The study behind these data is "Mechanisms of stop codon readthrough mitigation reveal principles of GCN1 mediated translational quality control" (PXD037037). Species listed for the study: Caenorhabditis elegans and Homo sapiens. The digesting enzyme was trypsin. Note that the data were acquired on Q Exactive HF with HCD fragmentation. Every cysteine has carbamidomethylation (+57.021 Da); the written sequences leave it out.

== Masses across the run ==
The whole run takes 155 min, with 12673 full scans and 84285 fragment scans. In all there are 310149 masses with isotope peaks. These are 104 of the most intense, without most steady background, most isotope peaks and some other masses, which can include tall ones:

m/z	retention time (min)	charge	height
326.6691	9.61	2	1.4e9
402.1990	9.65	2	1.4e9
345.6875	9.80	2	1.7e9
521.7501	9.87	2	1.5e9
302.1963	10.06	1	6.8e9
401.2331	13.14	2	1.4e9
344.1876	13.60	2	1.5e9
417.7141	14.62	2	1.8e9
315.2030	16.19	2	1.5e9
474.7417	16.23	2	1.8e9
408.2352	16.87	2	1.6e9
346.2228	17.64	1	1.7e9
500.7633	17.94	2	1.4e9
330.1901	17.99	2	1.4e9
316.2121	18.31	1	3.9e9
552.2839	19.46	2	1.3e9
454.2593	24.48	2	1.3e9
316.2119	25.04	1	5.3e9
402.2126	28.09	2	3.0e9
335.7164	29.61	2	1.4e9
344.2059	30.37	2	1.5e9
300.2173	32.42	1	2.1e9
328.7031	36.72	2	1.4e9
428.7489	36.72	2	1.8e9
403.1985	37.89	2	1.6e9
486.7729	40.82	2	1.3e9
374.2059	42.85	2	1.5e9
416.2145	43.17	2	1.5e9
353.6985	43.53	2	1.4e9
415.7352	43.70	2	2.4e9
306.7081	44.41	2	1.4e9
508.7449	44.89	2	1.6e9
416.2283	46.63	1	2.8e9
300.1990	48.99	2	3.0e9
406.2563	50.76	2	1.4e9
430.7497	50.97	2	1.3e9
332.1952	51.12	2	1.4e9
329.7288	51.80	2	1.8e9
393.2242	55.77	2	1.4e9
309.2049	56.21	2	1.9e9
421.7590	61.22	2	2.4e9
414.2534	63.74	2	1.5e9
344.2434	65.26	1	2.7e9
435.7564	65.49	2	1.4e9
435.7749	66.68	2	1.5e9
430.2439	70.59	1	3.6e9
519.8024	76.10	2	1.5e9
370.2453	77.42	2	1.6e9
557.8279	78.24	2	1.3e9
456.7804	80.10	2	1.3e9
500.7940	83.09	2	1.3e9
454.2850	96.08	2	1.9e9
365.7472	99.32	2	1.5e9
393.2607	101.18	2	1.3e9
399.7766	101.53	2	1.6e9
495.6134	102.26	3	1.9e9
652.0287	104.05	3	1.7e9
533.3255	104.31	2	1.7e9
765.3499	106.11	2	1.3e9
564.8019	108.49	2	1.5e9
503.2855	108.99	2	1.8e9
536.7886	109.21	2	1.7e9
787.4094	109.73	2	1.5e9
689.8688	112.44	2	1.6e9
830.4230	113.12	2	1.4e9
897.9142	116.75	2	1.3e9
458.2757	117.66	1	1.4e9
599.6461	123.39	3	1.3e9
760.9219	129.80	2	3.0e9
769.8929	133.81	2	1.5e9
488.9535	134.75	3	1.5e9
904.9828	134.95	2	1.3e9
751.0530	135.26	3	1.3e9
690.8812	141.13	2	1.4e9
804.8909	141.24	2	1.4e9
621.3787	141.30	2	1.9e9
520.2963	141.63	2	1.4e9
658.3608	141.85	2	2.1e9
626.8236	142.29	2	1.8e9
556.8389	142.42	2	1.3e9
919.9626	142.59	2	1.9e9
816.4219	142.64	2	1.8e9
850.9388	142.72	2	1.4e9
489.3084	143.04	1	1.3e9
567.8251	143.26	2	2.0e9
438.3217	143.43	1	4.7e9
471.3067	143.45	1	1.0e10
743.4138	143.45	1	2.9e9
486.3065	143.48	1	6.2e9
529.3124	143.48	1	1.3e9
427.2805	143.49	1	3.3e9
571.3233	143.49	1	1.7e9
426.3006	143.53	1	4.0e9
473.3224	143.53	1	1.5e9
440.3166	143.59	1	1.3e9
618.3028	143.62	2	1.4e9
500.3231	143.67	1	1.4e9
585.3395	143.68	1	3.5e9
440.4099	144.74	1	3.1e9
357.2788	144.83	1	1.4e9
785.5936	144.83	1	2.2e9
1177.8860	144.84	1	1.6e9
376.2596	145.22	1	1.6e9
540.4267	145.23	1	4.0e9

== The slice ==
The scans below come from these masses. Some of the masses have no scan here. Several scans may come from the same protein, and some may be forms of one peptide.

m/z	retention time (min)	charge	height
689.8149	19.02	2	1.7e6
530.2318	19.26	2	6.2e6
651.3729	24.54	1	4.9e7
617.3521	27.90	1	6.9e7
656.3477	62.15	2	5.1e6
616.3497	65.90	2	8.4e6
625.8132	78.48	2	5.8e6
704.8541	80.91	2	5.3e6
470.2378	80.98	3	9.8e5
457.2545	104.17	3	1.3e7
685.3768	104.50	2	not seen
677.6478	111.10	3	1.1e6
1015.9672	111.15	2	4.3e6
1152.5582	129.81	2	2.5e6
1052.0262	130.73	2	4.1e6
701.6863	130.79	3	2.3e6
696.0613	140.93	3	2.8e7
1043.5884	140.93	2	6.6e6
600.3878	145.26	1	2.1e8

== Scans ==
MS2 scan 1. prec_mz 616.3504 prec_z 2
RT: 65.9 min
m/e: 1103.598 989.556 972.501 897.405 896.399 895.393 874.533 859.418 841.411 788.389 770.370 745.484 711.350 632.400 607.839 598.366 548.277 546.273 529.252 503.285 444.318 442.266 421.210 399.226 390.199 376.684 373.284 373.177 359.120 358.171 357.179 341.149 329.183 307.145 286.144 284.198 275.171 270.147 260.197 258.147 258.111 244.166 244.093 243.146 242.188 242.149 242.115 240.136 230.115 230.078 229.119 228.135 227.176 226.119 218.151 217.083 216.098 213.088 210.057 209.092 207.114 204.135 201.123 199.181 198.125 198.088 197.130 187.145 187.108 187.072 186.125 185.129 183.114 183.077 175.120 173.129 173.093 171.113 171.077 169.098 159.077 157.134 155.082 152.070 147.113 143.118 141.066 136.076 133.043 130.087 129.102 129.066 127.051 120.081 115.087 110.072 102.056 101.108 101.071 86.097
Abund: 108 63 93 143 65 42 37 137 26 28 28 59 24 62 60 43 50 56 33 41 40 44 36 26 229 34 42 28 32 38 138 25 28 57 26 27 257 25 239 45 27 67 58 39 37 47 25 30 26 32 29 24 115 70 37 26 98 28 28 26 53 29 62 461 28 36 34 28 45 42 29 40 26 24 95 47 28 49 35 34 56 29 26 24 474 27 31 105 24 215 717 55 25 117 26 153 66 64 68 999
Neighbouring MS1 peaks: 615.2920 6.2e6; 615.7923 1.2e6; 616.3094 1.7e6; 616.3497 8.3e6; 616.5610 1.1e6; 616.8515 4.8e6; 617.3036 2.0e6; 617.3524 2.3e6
Proposed peptide: KNDELSTAILK [secure, 99%]
Peak annotations:
| m/z | ion |
|---|---|
| 86.097 | L/I immonium |
| 101.108 | a1 |
| 102.056 | E immonium |
| 129.102 | y1-H2O |
| 130.087 | y1-NH3 |
| 147.113 | y1 |
| 226.119 | b2-NH3 |
| 242.188 | y2-H2O |
| 243.146 | b2 |
| 260.197 | y2 |
| 341.149 | b3-NH3 |
| 358.171 | b3 |
| 359.120 | internal NDE |
| 373.284 | y3 |
| 421.210 | b8-H2O²⁺ |
| 444.318 | y4 |
| 607.839 | precursor-NH3²⁺ |
| 632.400 | y6 |
| 745.484 | y7 |
| 770.370 | b7-H2O |
| 788.389 | b7 |
| 841.411 | b8-H2O |
| 859.418 | b8 |
| 874.533 | y8 |
| 972.501 | b9 |
| 989.556 | y9 |
| 1103.598 | y10 |

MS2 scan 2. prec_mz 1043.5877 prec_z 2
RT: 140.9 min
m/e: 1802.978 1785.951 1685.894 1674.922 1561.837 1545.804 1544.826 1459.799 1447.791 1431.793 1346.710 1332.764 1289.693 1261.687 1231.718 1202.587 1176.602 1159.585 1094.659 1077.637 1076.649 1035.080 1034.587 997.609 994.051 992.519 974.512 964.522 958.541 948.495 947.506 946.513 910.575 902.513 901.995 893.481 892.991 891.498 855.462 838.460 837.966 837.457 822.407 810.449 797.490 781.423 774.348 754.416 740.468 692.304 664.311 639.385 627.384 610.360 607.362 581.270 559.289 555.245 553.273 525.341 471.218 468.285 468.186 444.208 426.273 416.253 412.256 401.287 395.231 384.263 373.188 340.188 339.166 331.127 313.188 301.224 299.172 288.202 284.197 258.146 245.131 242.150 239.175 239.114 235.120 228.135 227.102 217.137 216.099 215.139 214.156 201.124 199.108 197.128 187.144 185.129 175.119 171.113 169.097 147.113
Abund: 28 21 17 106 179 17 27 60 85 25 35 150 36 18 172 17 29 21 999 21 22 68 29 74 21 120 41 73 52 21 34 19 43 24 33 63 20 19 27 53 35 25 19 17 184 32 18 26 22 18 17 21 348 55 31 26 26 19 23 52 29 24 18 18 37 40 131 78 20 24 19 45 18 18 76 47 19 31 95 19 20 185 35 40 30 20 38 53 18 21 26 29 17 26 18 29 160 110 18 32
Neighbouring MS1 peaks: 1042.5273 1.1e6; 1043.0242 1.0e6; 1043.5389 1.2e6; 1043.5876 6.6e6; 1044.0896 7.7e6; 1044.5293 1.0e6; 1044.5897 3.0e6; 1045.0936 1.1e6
Proposed peptide: VAIQLNDTHPSIGIPELIR [secure, 99%]
Peak annotations:
| m/z | ion |
|---|---|
| 171.113 | b2 |
| 175.119 | y1 |
| 185.129 | internal AI |
| 199.108 | internal PE-CO |
| 201.124 | internal SI |
| 214.156 | internal IQ-CO |
| 227.102 | internal PE |
| 228.135 | internal LN |
| 235.120 | internal HP |
| 239.114 | internal TH |
| 242.150 | internal IQ |
| 258.146 | internal SIG |
| 284.197 | b3 |
| 288.202 | y2 |
| 313.188 | internal AIQ |
| 331.127 | internal NDT |
| 340.188 | internal IPE |
| 384.263 | y3-NH3 |
| 395.231 | b4-NH3 |
| 401.287 | y3 |
| 412.256 | b4 |
| 426.273 | internal AIQL |
| 444.208 | internal LNDT |
| 468.186 | internal NDTH |
| 468.285 | internal PSIGI |
| 471.218 | internal QLND |
| 525.341 | b5 |
| 607.362 | y11-H2O²⁺ |
| 610.360 | y5-NH3 |
| 627.384 | y5 |
| 639.385 | b6 |
| 740.468 | y6 |
| 754.416 | b7 |
| 781.423 | y14²⁺ |
| 797.490 | y7 |
| 837.966 | y15²⁺ |
| 838.460 | y15²⁺+i |
| 855.462 | b8 |
| 892.991 | y16-H2O²⁺ |
| 893.481 | y16-NH3²⁺ |
| 901.995 | y16²⁺ |
| 910.575 | y8 |
| 958.541 | y17²⁺ |
| 964.522 | a9 |
| 974.512 | b9-H2O |
| 992.519 | b9 |
| 994.051 | y18²⁺ |
| 997.609 | y9 |
| 1034.587 | precursor-H2O²⁺ |
| 1035.080 | precursor-NH3²⁺ |
| 1076.649 | y10-H2O |
| 1077.637 | y10-NH3 |
| 1094.659 | y10 |
| 1159.585 | b11-NH3 |
| 1176.602 | b11 |
| 1231.718 | y11 |
| 1261.687 | a12 |
| 1289.693 | b12 |
| 1332.764 | y12 |
| 1346.710 | b13 |
| 1431.793 | a14 |
| 1447.791 | y13 |
| 1459.799 | b14 |
| 1561.837 | y14 |
| 1674.922 | y15 |
| 1685.894 | b16 |
| 1785.951 | y16-NH3 |
| 1802.978 | y16 |

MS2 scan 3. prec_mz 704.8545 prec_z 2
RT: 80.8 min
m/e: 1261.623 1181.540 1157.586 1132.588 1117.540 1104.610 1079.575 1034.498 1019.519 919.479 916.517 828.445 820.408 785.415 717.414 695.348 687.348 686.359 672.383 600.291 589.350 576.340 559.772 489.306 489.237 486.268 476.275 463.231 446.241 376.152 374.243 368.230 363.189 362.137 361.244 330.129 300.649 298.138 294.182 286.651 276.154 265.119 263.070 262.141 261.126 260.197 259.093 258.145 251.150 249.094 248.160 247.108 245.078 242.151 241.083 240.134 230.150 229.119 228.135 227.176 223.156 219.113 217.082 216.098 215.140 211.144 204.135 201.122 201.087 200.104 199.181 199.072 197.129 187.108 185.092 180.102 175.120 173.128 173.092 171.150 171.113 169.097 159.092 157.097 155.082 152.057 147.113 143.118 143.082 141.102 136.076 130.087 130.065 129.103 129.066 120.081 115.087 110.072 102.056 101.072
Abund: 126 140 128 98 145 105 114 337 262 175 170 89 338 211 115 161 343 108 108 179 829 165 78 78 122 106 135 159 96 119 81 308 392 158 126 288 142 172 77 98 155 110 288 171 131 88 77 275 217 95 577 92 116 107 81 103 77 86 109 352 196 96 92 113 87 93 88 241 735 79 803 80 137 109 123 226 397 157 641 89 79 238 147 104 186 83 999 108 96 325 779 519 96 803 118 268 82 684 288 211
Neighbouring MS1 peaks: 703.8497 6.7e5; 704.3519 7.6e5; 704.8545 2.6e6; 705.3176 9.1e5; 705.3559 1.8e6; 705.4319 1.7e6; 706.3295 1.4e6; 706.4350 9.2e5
Proposed peptide: AEEYAQQLIDTK [secure, 99%]
Peak annotations:
| m/z | ion |
|---|---|
| 101.072 | Q immonium |
| 102.056 | E immonium |
| 129.103 | y1-H2O |
| 130.087 | y1-NH3 |
| 136.076 | Y immonium |
| 147.113 | y1 |
| 173.092 | a2 |
| 201.087 | b2 |
| 230.150 | y2-H2O |
| 248.160 | y2 |
| 330.129 | b3 |
| 363.189 | y3 |
| 476.275 | y4 |
| 589.350 | y5 |
| 717.414 | y6 |
| 828.445 | y7-NH3 |
| 916.517 | y8 |
| 1079.575 | y9 |

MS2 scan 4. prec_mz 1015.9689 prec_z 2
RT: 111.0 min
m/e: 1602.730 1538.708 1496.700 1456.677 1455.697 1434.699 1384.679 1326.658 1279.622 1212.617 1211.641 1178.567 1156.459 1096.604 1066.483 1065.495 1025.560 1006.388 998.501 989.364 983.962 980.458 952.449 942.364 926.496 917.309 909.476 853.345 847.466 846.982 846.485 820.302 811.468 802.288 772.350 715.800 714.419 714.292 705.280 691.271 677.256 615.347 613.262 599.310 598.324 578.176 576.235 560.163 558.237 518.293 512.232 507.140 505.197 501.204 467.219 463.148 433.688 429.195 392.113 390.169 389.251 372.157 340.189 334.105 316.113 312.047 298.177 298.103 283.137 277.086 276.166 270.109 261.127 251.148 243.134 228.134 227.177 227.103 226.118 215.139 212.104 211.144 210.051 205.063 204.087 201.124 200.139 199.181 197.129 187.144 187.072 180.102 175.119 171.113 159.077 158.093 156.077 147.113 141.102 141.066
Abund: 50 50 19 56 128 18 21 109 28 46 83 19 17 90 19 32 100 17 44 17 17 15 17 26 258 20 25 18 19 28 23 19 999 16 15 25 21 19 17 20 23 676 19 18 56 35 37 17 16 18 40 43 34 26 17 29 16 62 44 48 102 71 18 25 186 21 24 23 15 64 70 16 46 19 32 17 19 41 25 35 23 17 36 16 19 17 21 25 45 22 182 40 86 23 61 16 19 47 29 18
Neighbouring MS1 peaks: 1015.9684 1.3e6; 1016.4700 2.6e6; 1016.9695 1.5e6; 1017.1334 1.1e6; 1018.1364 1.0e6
Proposed peptide: GEELM(ox)EDDAVDPVPEITR [secure, 99%]
Peak annotations:
| m/z | ion |
|---|---|
| 158.093 | y1-NH3 |
| 159.077 | a2 |
| 171.113 | internal AV |
| 175.119 | y1 |
| 187.072 | b2 |
| 187.144 | internal IT-CO |
| 197.129 | internal PV |
| 215.139 | internal IT |
| 227.103 | internal PE |
| 243.134 | internal EL |
| 261.127 | internal LM(ox) |
| 276.166 | y2 |
| 277.086 | internal M(ox)E |
| 298.103 | b3-H2O |
| 316.113 | b3 |
| 340.189 | internal PEI |
| 372.157 | internal ELM(ox)-H2O |
| 389.251 | y3 |
| 390.169 | internal ELM(ox) |
| 392.113 | internal M(ox)ED |
| 429.195 | b4 |
| 505.197 | internal LM(ox)ED |
| 507.140 | internal M(ox)EDD |
| 512.232 | b5-CH4SO |
| 518.293 | y4 |
| 576.235 | b5 |
| 598.324 | y5-NH3 |
| 615.347 | y5 |
| 705.280 | b6 |
| 714.419 | y6 |
| 802.288 | b7-H2O |
| 811.468 | y7 |
| 820.302 | b7 |
| 909.476 | y8-NH3 |
| 917.309 | b8-H2O |
| 926.496 | y8 |
| 942.364 | b9-CH4SO |
| 983.962 | precursor-CH4SO²⁺ |
| 1025.560 | y9 |
| 1096.604 | y10 |
| 1156.459 | b11-CH4SO |
| 1211.641 | y11 |
| 1326.658 | y12 |
| 1455.697 | y13 |
| 1602.730 | y14 |

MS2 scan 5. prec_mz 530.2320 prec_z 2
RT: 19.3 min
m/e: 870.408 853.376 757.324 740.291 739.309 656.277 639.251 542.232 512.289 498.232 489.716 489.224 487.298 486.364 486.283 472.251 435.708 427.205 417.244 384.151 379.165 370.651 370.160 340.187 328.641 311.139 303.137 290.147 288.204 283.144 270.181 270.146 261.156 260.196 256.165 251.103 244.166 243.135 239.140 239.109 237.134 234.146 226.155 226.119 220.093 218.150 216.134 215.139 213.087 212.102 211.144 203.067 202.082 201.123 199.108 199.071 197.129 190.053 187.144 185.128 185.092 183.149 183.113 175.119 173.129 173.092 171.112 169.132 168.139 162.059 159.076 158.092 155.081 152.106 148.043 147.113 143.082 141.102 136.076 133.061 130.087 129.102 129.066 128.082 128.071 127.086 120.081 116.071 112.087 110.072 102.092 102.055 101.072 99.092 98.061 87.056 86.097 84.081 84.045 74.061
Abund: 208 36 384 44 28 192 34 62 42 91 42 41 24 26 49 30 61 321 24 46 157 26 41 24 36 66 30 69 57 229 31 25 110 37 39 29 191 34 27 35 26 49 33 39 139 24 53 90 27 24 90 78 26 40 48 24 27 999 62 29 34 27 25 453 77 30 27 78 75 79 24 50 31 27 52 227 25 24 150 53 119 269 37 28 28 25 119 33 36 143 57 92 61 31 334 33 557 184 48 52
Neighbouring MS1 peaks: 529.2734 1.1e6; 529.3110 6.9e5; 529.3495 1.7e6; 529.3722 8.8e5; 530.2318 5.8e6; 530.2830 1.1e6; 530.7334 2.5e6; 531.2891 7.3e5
Proposed peptide: (ac)-M(ox)ITNDHDR [secure, 99%]
Peak annotations:
| m/z | ion |
|---|---|
| 74.061 | T immonium |
| 86.097 | L/I immonium |
| 87.056 | N immonium |
| 110.072 | H immonium |
| 112.087 | R-NH3 immonium |
| 158.092 | y1-NH3 |
| 162.059 | a1 |
| 175.119 | y1 |
| 187.144 | internal IT-CO |
| 190.053 | b1 |
| 197.129 | internal IT-H2O |
| 215.139 | internal IT |
| 239.140 | b2-CH4SO |
| 290.147 | y2 |
| 303.137 | b2 |
| 328.641 | y5²⁺ |
| 340.187 | b3-CH4SO |
| 370.160 | y6-H2O²⁺ |
| 370.651 | y6-NH3²⁺ |
| 379.165 | y6²⁺ |
| 427.205 | y3 |
| 435.708 | y7²⁺ |
| 498.232 | precursor-CH4SO²⁺ |
| 542.232 | y4 |
| 639.251 | y5-NH3 |
| 656.277 | y5 |
| 739.309 | y6-H2O |
| 740.291 | y6-NH3 |
| 757.324 | y6 |
| 853.376 | y7-NH3 |
| 870.408 | y7 |

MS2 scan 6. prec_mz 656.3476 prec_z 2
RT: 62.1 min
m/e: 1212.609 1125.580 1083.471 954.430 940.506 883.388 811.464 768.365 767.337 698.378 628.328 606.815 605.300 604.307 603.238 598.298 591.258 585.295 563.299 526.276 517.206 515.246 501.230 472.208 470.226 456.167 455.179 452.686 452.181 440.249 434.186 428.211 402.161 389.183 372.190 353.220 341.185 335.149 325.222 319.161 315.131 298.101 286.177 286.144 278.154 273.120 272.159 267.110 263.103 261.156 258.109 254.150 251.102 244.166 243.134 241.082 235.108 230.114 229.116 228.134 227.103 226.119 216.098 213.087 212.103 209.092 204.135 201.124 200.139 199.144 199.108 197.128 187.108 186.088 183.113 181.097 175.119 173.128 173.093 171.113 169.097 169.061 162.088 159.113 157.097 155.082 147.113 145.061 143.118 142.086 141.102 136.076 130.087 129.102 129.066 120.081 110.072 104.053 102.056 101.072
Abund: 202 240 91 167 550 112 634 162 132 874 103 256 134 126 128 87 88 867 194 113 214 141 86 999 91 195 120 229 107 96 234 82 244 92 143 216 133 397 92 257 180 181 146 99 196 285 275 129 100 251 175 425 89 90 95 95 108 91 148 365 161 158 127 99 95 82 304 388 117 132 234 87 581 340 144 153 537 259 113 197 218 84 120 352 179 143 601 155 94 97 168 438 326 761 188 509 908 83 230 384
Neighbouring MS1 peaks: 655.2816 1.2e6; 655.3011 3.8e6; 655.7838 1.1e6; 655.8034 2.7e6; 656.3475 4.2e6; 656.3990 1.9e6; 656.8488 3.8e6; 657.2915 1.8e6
Proposed peptide: VSGQELLIHCR [secure, 99%]
Peak annotations:
| m/z | ion |
|---|---|
| 101.072 | Q immonium |
| 102.056 | E immonium |
| 110.072 | H immonium |
| 159.113 | a2 |
| 169.097 | b2-H2O |
| 175.119 | y1 |
| 187.108 | b2 |
| 226.119 | b3-H2O |
| 273.120 | internal SGQ |
| 315.131 | internal GQE |
| 335.149 | y2 |
| 341.185 | y5-NH3²⁺ |
| 372.190 | b4 |
| 402.161 | internal SGQE |
| 455.179 | y3-NH3 |
| 472.208 | y3 |
| 501.230 | b5 |
| 526.276 | y8-NH3²⁺ |
| 563.299 | y9²⁺ |
| 585.295 | y4 |
| 598.298 | y10-NH3²⁺ |
| 606.815 | y10²⁺ |
| 698.378 | y5 |
| 811.464 | y6 |
| 940.506 | y7 |
| 1125.580 | y9 |
| 1212.609 | y10 |

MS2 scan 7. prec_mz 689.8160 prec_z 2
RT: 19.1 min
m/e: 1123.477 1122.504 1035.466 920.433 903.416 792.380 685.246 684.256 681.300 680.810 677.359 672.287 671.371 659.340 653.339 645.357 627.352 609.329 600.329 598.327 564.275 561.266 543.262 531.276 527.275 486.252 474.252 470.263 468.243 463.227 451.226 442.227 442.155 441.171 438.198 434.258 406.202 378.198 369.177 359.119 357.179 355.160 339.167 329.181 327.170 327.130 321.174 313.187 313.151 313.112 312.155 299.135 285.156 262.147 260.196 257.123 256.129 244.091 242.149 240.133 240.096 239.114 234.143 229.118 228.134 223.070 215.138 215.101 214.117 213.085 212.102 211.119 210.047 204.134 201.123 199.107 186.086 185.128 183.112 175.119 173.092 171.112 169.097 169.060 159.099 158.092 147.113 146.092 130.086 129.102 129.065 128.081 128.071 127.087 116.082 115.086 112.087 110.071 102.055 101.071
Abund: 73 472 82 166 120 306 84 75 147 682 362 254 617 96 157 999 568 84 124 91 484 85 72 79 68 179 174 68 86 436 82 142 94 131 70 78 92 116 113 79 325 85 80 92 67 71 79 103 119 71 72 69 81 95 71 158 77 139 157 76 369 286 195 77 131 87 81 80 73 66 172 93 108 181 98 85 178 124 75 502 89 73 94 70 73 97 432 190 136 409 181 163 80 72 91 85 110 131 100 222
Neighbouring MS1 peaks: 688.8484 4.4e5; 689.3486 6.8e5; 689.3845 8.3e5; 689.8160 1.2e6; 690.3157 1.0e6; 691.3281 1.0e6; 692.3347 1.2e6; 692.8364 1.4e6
Proposed peptide: QQSDQDLTGGSSR [secure, 99%]
Peak annotations:
| m/z | ion |
|---|---|
| 101.071 | a1 |
| 112.087 | R-NH3 immonium |
| 158.092 | y1-NH3 |
| 175.119 | y1 |
| 239.114 | b2-H2O |
| 240.096 | b2-NH3 |
| 257.123 | b2 |
| 262.147 | y2 |
| 327.130 | b3-NH3 |
| 329.181 | internal LTGG |
| 359.119 | internal DQD |
| 406.202 | y4 |
| 441.171 | b4-H2O |
| 442.155 | b4-NH3 |
| 463.227 | y5 |
| 564.275 | y6 |
| 659.340 | y7-H2O |
| 677.359 | y7 |
| 680.810 | precursor-H2O²⁺ |
| 681.300 | precursor-NH3²⁺ |
| 684.256 | b6-H2O |
| 685.246 | b6-NH3 |
| 792.380 | y8 |
| 903.416 | y9-NH3 |
| 920.433 | y9 |
| 1035.466 | y10 |
| 1122.504 | y11 |

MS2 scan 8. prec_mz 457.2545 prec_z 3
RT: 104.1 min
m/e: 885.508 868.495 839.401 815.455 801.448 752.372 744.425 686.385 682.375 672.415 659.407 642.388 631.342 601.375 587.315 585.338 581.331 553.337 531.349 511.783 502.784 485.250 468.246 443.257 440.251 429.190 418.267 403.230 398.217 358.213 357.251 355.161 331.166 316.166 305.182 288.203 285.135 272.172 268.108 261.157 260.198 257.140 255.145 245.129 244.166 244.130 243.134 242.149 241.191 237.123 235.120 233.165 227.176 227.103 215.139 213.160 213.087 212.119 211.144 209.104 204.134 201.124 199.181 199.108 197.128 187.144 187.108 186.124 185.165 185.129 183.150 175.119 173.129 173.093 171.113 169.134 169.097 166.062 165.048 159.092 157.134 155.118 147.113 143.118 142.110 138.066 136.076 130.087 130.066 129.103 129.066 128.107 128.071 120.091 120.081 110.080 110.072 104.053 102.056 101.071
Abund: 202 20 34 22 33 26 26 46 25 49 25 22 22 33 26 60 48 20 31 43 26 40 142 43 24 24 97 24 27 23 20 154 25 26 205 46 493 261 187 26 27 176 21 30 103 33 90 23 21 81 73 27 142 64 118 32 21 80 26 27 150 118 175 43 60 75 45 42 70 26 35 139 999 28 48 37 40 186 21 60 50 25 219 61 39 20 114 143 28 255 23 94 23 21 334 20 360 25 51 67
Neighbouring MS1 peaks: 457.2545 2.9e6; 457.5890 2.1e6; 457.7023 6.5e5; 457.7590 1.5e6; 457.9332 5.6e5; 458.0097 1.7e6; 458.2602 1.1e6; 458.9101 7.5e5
Proposed peptide: SLFHPEQLITGK [secure, 99%]
Peak annotations:
| m/z | ion |
|---|---|
| 101.071 | Q immonium |
| 102.056 | E immonium |
| 110.072 | H immonium |
| 120.081 | F immonium |
| 129.103 | y1-H2O |
| 130.087 | y1-NH3 |
| 147.113 | y1 |
| 173.129 | a2 |
| 186.124 | y2-H2O |
| 187.108 | y2-NH3 |
| 201.124 | b2 |
| 204.134 | y2 |
| 243.134 | b4²⁺ |
| 305.182 | y3 |
| 355.161 | internal PEQ |
| 398.217 | internal LFH |
| 418.267 | y4 |
| 443.257 | y8²⁺ |
| 468.246 | internal PEQL |
| 485.250 | b4 |
| 502.784 | y9-H2O²⁺ |
| 511.783 | y9²⁺ |
| 531.349 | y5 |
| 581.331 | internal PEQLI |
| 642.388 | y6-NH3 |
| 659.407 | y6 |
| 682.375 | internal PEQLIT |
| 839.401 | b7 |
| 885.508 | y8 |

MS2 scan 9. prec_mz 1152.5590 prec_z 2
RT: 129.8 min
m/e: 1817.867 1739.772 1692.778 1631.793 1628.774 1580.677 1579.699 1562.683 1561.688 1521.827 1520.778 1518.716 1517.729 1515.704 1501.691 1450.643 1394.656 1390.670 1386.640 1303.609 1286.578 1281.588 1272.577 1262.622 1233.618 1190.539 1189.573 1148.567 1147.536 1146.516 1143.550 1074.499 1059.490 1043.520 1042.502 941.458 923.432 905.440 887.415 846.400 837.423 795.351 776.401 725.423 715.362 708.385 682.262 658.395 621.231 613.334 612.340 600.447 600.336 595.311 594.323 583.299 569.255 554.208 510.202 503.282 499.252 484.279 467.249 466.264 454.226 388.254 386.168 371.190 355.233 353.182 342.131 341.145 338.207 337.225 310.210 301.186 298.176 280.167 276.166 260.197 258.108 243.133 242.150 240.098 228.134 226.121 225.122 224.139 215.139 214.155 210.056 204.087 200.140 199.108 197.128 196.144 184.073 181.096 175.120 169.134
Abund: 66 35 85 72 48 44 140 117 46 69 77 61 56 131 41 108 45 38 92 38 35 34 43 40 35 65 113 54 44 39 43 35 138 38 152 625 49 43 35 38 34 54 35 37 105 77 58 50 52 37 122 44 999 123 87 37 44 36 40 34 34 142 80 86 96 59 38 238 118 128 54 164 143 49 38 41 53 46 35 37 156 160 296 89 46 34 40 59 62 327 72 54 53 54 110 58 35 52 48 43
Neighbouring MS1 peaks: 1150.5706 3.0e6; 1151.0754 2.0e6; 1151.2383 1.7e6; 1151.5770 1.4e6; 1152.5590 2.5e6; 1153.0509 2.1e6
Proposed peptide: QIIEQIEGGM(ox)FTPEDPDQLK [secure, 99%]
Peak annotations:
| m/z | ion |
|---|---|
| 181.096 | internal TP-H2O |
| 199.108 | internal TP |
| 214.155 | a2 |
| 215.139 | internal IE-CO |
| 224.139 | b2-H2O |
| 225.122 | b2-NH3 |
| 240.098 | internal EQ-H2O |
| 242.150 | b2 |
| 243.133 | internal IE |
| 258.108 | internal EQ |
| 260.197 | y2 |
| 337.225 | b3-H2O |
| 338.207 | b3-NH3 |
| 341.145 | internal PDQ |
| 342.131 | internal PED |
| 353.182 | internal IEQ-H2O |
| 355.233 | b3 |
| 371.190 | internal IEQ |
| 388.254 | y3 |
| 454.226 | internal PDQL |
| 466.264 | b4-H2O |
| 467.249 | b4-NH3 |
| 484.279 | b4 |
| 503.282 | y4 |
| 554.208 | internal PEDPD |
| 594.323 | b5-H2O |
| 595.311 | b5-NH3 |
| 600.336 | y5 |
| 612.340 | b5 |
| 708.385 | b6-NH3 |
| 715.362 | y6 |
| 725.423 | b6 |
| 837.423 | b7-NH3 |
| 941.458 | y8 |
| 1042.502 | y9 |
| 1143.550 | precursor-H2O²⁺ |
| 1189.573 | y10 |
| 1262.622 | b11 |
| 1450.643 | y13 |
| 1515.704 | y14-CH4SO |
| 1561.688 | y14-H2O |
| 1562.683 | y14-NH3 |
| 1579.699 | y14 |
| 1628.774 | y15-CH4SO |
| 1692.778 | y15 |

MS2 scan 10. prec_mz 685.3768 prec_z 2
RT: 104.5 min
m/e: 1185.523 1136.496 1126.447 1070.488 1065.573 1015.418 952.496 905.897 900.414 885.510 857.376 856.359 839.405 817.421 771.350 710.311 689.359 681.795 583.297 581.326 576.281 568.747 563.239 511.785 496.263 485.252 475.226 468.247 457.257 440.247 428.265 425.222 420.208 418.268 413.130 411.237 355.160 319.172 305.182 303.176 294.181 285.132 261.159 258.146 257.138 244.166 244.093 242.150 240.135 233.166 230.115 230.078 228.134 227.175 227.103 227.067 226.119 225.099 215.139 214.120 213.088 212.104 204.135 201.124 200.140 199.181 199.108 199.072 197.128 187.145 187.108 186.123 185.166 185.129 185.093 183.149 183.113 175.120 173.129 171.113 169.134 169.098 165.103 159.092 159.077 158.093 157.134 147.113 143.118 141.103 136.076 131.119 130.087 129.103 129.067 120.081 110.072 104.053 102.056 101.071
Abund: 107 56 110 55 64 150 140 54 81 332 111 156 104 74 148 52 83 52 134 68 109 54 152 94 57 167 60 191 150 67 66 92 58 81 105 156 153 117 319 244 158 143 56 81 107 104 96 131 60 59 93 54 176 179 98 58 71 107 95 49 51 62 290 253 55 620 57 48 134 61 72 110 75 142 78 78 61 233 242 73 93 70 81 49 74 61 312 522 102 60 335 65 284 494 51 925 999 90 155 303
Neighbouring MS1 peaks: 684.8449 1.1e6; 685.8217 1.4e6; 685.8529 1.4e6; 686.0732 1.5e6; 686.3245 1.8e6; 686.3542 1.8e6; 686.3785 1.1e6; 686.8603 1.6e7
Same neutral mass as scan 8, at another charge and at about the same time. The peaks in common include scan 8's b4, b7, y1, y2, y3, y4, y8 and y9²⁺.
Proposed peptide: SLFHPEQLITGK [secure, 99%]
Peak annotations:
| m/z | ion |
|---|---|
| 101.071 | Q immonium |
| 102.056 | E immonium |
| 110.072 | H immonium |
| 120.081 | F immonium |
| 129.103 | y1-H2O |
| 130.087 | y1-NH3 |
| 147.113 | y1 |
| 173.129 | a2 |
| 183.113 | b2-H2O |
| 186.123 | y2-H2O |
| 187.108 | y2-NH3 |
| 201.124 | b2 |
| 204.135 | y2 |
| 305.182 | y3 |
| 355.160 | internal PEQ |
| 418.268 | y4 |
| 420.208 | b7²⁺ |
| 457.257 | a4 |
| 468.247 | internal PEQL |
| 485.252 | b4 |
| 511.785 | y9²⁺ |
| 839.405 | b7 |
| 885.510 | y8 |
| 952.496 | b8 |
| 1065.573 | b9 |

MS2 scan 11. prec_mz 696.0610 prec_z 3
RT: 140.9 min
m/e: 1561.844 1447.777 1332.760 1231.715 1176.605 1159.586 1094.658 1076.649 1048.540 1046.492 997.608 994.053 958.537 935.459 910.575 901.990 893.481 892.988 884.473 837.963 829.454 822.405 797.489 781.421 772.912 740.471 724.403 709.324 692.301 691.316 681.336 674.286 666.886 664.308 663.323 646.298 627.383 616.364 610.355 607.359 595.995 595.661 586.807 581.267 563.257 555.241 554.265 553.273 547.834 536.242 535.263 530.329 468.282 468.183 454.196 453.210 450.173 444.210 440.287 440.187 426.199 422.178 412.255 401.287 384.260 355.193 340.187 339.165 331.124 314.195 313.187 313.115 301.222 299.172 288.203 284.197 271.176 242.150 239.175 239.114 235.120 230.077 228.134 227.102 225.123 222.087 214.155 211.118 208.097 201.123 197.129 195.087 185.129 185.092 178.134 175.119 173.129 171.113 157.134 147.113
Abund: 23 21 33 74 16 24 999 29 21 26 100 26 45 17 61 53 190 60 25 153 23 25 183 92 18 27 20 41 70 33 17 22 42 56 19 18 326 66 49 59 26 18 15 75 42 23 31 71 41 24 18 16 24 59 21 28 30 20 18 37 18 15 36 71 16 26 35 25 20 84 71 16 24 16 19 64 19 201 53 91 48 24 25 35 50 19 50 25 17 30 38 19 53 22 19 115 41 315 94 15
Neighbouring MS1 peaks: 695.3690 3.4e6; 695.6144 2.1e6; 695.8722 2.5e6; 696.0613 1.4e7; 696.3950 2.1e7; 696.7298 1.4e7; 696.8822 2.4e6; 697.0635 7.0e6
Same neutral mass as scan 2, in a different charge state and at about the same time. Shared peaks include scan 2's y11, y12, y14, y14²⁺, y15²⁺, y16²⁺, y17²⁺ and y18²⁺.
Proposed peptide: VAIQLNDTHPSIGIPELIR [secure, 99%]
Peak annotations:
| m/z | ion |
|---|---|
| 157.134 | internal AI-CO |
| 171.113 | b2 |
| 173.129 | internal SI-CO |
| 175.119 | y1 |
| 185.092 | internal PS |
| 185.129 | internal AI |
| 201.123 | internal SI |
| 211.118 | internal TH-CO |
| 214.155 | internal IQ-CO |
| 227.102 | internal PE |
| 228.134 | internal LN |
| 230.077 | internal ND |
| 235.120 | internal HP |
| 239.114 | internal TH |
| 242.150 | internal IQ |
| 271.176 | y2-NH3 |
| 284.197 | b3 |
| 288.203 | y2 |
| 313.115 | internal NDT-H2O |
| 313.187 | internal AIQ |
| 314.195 | y5²⁺ |
| 331.124 | internal NDT |
| 340.187 | internal IPE |
| 384.260 | y3-NH3 |
| 401.287 | y3 |
| 412.255 | b4 |
| 444.210 | internal LNDT |
| 468.183 | internal NDTH |
| 468.282 | internal PSIGI |
| 530.329 | y4 |
| 547.834 | y10²⁺ |
| 607.359 | y11-H2O²⁺ |
| 610.355 | y5-NH3 |
| 616.364 | y11²⁺ |
| 627.383 | y5 |
| 666.886 | y12²⁺ |
| 724.403 | y13²⁺ |
| 740.471 | y6 |
| 772.912 | y14-NH3²⁺ |
| 781.421 | y14²⁺ |
| 797.489 | y7 |
| 829.454 | y15-NH3²⁺ |
| 837.963 | y15²⁺ |
| 892.988 | y16-H2O²⁺ |
| 893.481 | y16-NH3²⁺ |
| 901.990 | y16²⁺ |
| 910.575 | y8 |
| 958.537 | y17²⁺ |
| 994.053 | y18²⁺ |
| 997.608 | y9 |
| 1076.649 | y10-H2O |
| 1094.658 | y10 |
| 1159.586 | b11-NH3 |
| 1176.605 | b11 |
| 1231.715 | y11 |
| 1332.760 | y12 |
| 1561.844 | y14 |

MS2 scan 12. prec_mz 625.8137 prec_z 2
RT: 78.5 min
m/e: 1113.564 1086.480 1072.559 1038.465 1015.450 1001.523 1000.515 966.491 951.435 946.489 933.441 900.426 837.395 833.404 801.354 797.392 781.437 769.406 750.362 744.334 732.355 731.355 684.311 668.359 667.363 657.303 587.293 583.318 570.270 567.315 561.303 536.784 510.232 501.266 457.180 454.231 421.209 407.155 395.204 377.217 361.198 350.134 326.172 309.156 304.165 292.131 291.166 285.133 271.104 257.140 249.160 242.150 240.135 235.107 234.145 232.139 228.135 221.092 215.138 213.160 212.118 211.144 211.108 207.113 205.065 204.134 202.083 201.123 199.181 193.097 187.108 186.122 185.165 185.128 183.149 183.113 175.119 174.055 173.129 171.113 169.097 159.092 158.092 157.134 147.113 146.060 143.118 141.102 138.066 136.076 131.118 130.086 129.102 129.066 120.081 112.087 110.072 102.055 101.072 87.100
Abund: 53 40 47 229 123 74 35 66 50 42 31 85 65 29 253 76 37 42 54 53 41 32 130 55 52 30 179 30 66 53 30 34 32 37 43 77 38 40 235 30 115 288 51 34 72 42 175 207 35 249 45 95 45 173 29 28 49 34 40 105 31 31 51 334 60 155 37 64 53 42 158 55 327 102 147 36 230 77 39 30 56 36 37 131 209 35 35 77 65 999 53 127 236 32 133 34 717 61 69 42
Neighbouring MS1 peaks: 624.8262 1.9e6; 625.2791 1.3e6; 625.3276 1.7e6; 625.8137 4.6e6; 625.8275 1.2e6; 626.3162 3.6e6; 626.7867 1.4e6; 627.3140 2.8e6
Proposed peptide: VLSNSYPEWR [secure, 99%]
Peak annotations:
| m/z | ion |
|---|---|
| 102.055 | E immonium |
| 112.087 | R-NH3 immonium |
| 136.076 | Y immonium |
| 158.092 | y1-NH3 |
| 159.092 | W immonium |
| 175.119 | y1 |
| 185.165 | a2 |
| 213.160 | b2 |
| 361.198 | y2 |
| 501.266 | b5 |
| 570.270 | y4-NH3 |
| 587.293 | y4 |
| 732.355 | y5-H2O |
| 750.362 | y5 |
| 837.395 | y6 |
| 951.435 | y7 |
| 1038.465 | y8 |

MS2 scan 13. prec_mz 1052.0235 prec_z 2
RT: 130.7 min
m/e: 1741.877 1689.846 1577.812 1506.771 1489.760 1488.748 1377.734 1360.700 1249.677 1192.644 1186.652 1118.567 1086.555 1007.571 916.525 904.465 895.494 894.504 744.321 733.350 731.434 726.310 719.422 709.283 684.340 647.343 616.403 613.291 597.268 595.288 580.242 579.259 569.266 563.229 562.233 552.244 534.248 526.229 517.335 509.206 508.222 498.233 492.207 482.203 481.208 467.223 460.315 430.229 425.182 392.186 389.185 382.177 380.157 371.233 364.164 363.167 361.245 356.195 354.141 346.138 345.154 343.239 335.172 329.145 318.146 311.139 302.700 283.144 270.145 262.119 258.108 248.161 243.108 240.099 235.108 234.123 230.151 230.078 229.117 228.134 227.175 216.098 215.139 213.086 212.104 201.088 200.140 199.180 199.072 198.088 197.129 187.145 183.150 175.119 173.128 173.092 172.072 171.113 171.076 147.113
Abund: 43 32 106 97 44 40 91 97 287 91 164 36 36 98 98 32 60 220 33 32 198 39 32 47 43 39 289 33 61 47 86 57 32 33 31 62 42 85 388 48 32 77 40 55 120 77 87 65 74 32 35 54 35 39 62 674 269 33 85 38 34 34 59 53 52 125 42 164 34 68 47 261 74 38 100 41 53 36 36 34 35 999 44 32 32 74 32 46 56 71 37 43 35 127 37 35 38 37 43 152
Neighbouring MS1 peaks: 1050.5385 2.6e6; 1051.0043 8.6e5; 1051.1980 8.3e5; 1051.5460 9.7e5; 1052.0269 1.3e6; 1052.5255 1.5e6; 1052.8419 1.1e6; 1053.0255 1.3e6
Proposed peptide: TNFYAEQGGQIYDVGVLTK [secure, 99%]
Peak annotations:
| m/z | ion |
|---|---|
| 147.113 | y1 |
| 173.092 | internal AE-CO |
| 187.145 | internal LT-CO |
| 197.129 | internal LT-H2O |
| 198.088 | b2-H2O |
| 199.072 | b2-NH3 |
| 201.088 | internal AE |
| 215.139 | internal LT |
| 216.098 | b2 |
| 230.151 | y2-H2O |
| 234.123 | internal NF-CO |
| 235.108 | internal YA |
| 240.099 | internal EQ-H2O |
| 243.108 | internal QGG |
| 248.161 | y2 |
| 258.108 | internal EQ |
| 262.119 | internal NF |
| 283.144 | internal FY-CO |
| 311.139 | internal FY |
| 329.145 | internal AEQ |
| 335.172 | a3 |
| 343.239 | y3-H2O |
| 345.154 | b3-H2O |
| 346.138 | b3-NH3 |
| 356.195 | internal GGQI |
| 361.245 | y3 |
| 363.167 | b3 |
| 382.177 | internal FYA |
| 425.182 | internal NFY |
| 460.315 | y4 |
| 492.207 | internal YAEQ |
| 498.233 | a4 |
| 508.222 | b4-H2O |
| 509.206 | b4-NH3 |
| 517.335 | y5 |
| 526.229 | b4 |
| 579.259 | b5-H2O |
| 580.242 | b5-NH3 |
| 597.268 | b5 |
| 616.403 | y6 |
| 709.283 | b6-NH3 |
| 726.310 | b6 |
| 731.434 | y7 |
| 894.504 | y8 |
| 1007.571 | y9 |
| 1249.677 | y12 |
| 1360.700 | y13-NH3 |
| 1377.734 | y13 |
| 1489.760 | y14-NH3 |
| 1506.771 | y14 |
| 1577.812 | y15 |

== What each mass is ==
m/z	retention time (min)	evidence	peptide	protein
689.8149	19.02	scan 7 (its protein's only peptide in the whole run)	QQSDQDLTGGSSR	Transcription termination factor 2 (P91494) (rests on one peptide)
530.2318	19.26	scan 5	(ac)-M(ox)ITNDHDR	pygl-1
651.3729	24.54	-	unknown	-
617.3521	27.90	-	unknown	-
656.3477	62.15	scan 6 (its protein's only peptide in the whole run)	VSGQELLIHCR	hsp-12.2 (rests on one peptide)
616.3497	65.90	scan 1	KNDELSTAILK	cdc-48.1
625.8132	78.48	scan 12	VLSNSYPEWR	jmjc-1
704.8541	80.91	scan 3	AEEYAQQLIDTK	aars-2
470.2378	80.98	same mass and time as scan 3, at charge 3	AEEYAQQLIDTK	aars-2
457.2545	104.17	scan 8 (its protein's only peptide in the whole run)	SLFHPEQLITGK	mec-12 (rests on one peptide)
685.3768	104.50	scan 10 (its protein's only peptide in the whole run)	SLFHPEQLITGK	mec-12 (rests on one peptide)
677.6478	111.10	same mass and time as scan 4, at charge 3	GEELM(ox)EDDAVDPVPEITR	cdc-48.1
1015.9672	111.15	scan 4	GEELM(ox)EDDAVDPVPEITR	cdc-48.1
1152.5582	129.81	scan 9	QIIEQIEGGM(ox)FTPEDPDQLK	pygl-1
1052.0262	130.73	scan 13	TNFYAEQGGQIYDVGVLTK	aars-2
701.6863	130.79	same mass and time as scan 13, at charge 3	TNFYAEQGGQIYDVGVLTK	aars-2
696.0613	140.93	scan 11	VAIQLNDTHPSIGIPELIR	pygl-1
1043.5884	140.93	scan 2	VAIQLNDTHPSIGIPELIR	pygl-1
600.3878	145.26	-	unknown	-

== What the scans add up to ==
- Scans 1 and 4: 2 peptides of Transitional endoplasmic reticulum ATPase homolog 1 (cdc-48.1, P54811). These scans cover residues 14-24 and 727-744 of its 809 residues.
- Scans 2, 5, 9 and 11: 3 peptides of Alpha-1,4 glucan phosphorylase (pygl-1, Q9N5U1). These scans cover residues 37-44, 368-386 and 778-797 of its 882 residues.
- Scans 3 and 13: 2 peptides of Alanine--tRNA ligase, cytoplasmic (aars-2, O01541). These scans cover residues 536-554 and 653-664 of its 968 residues.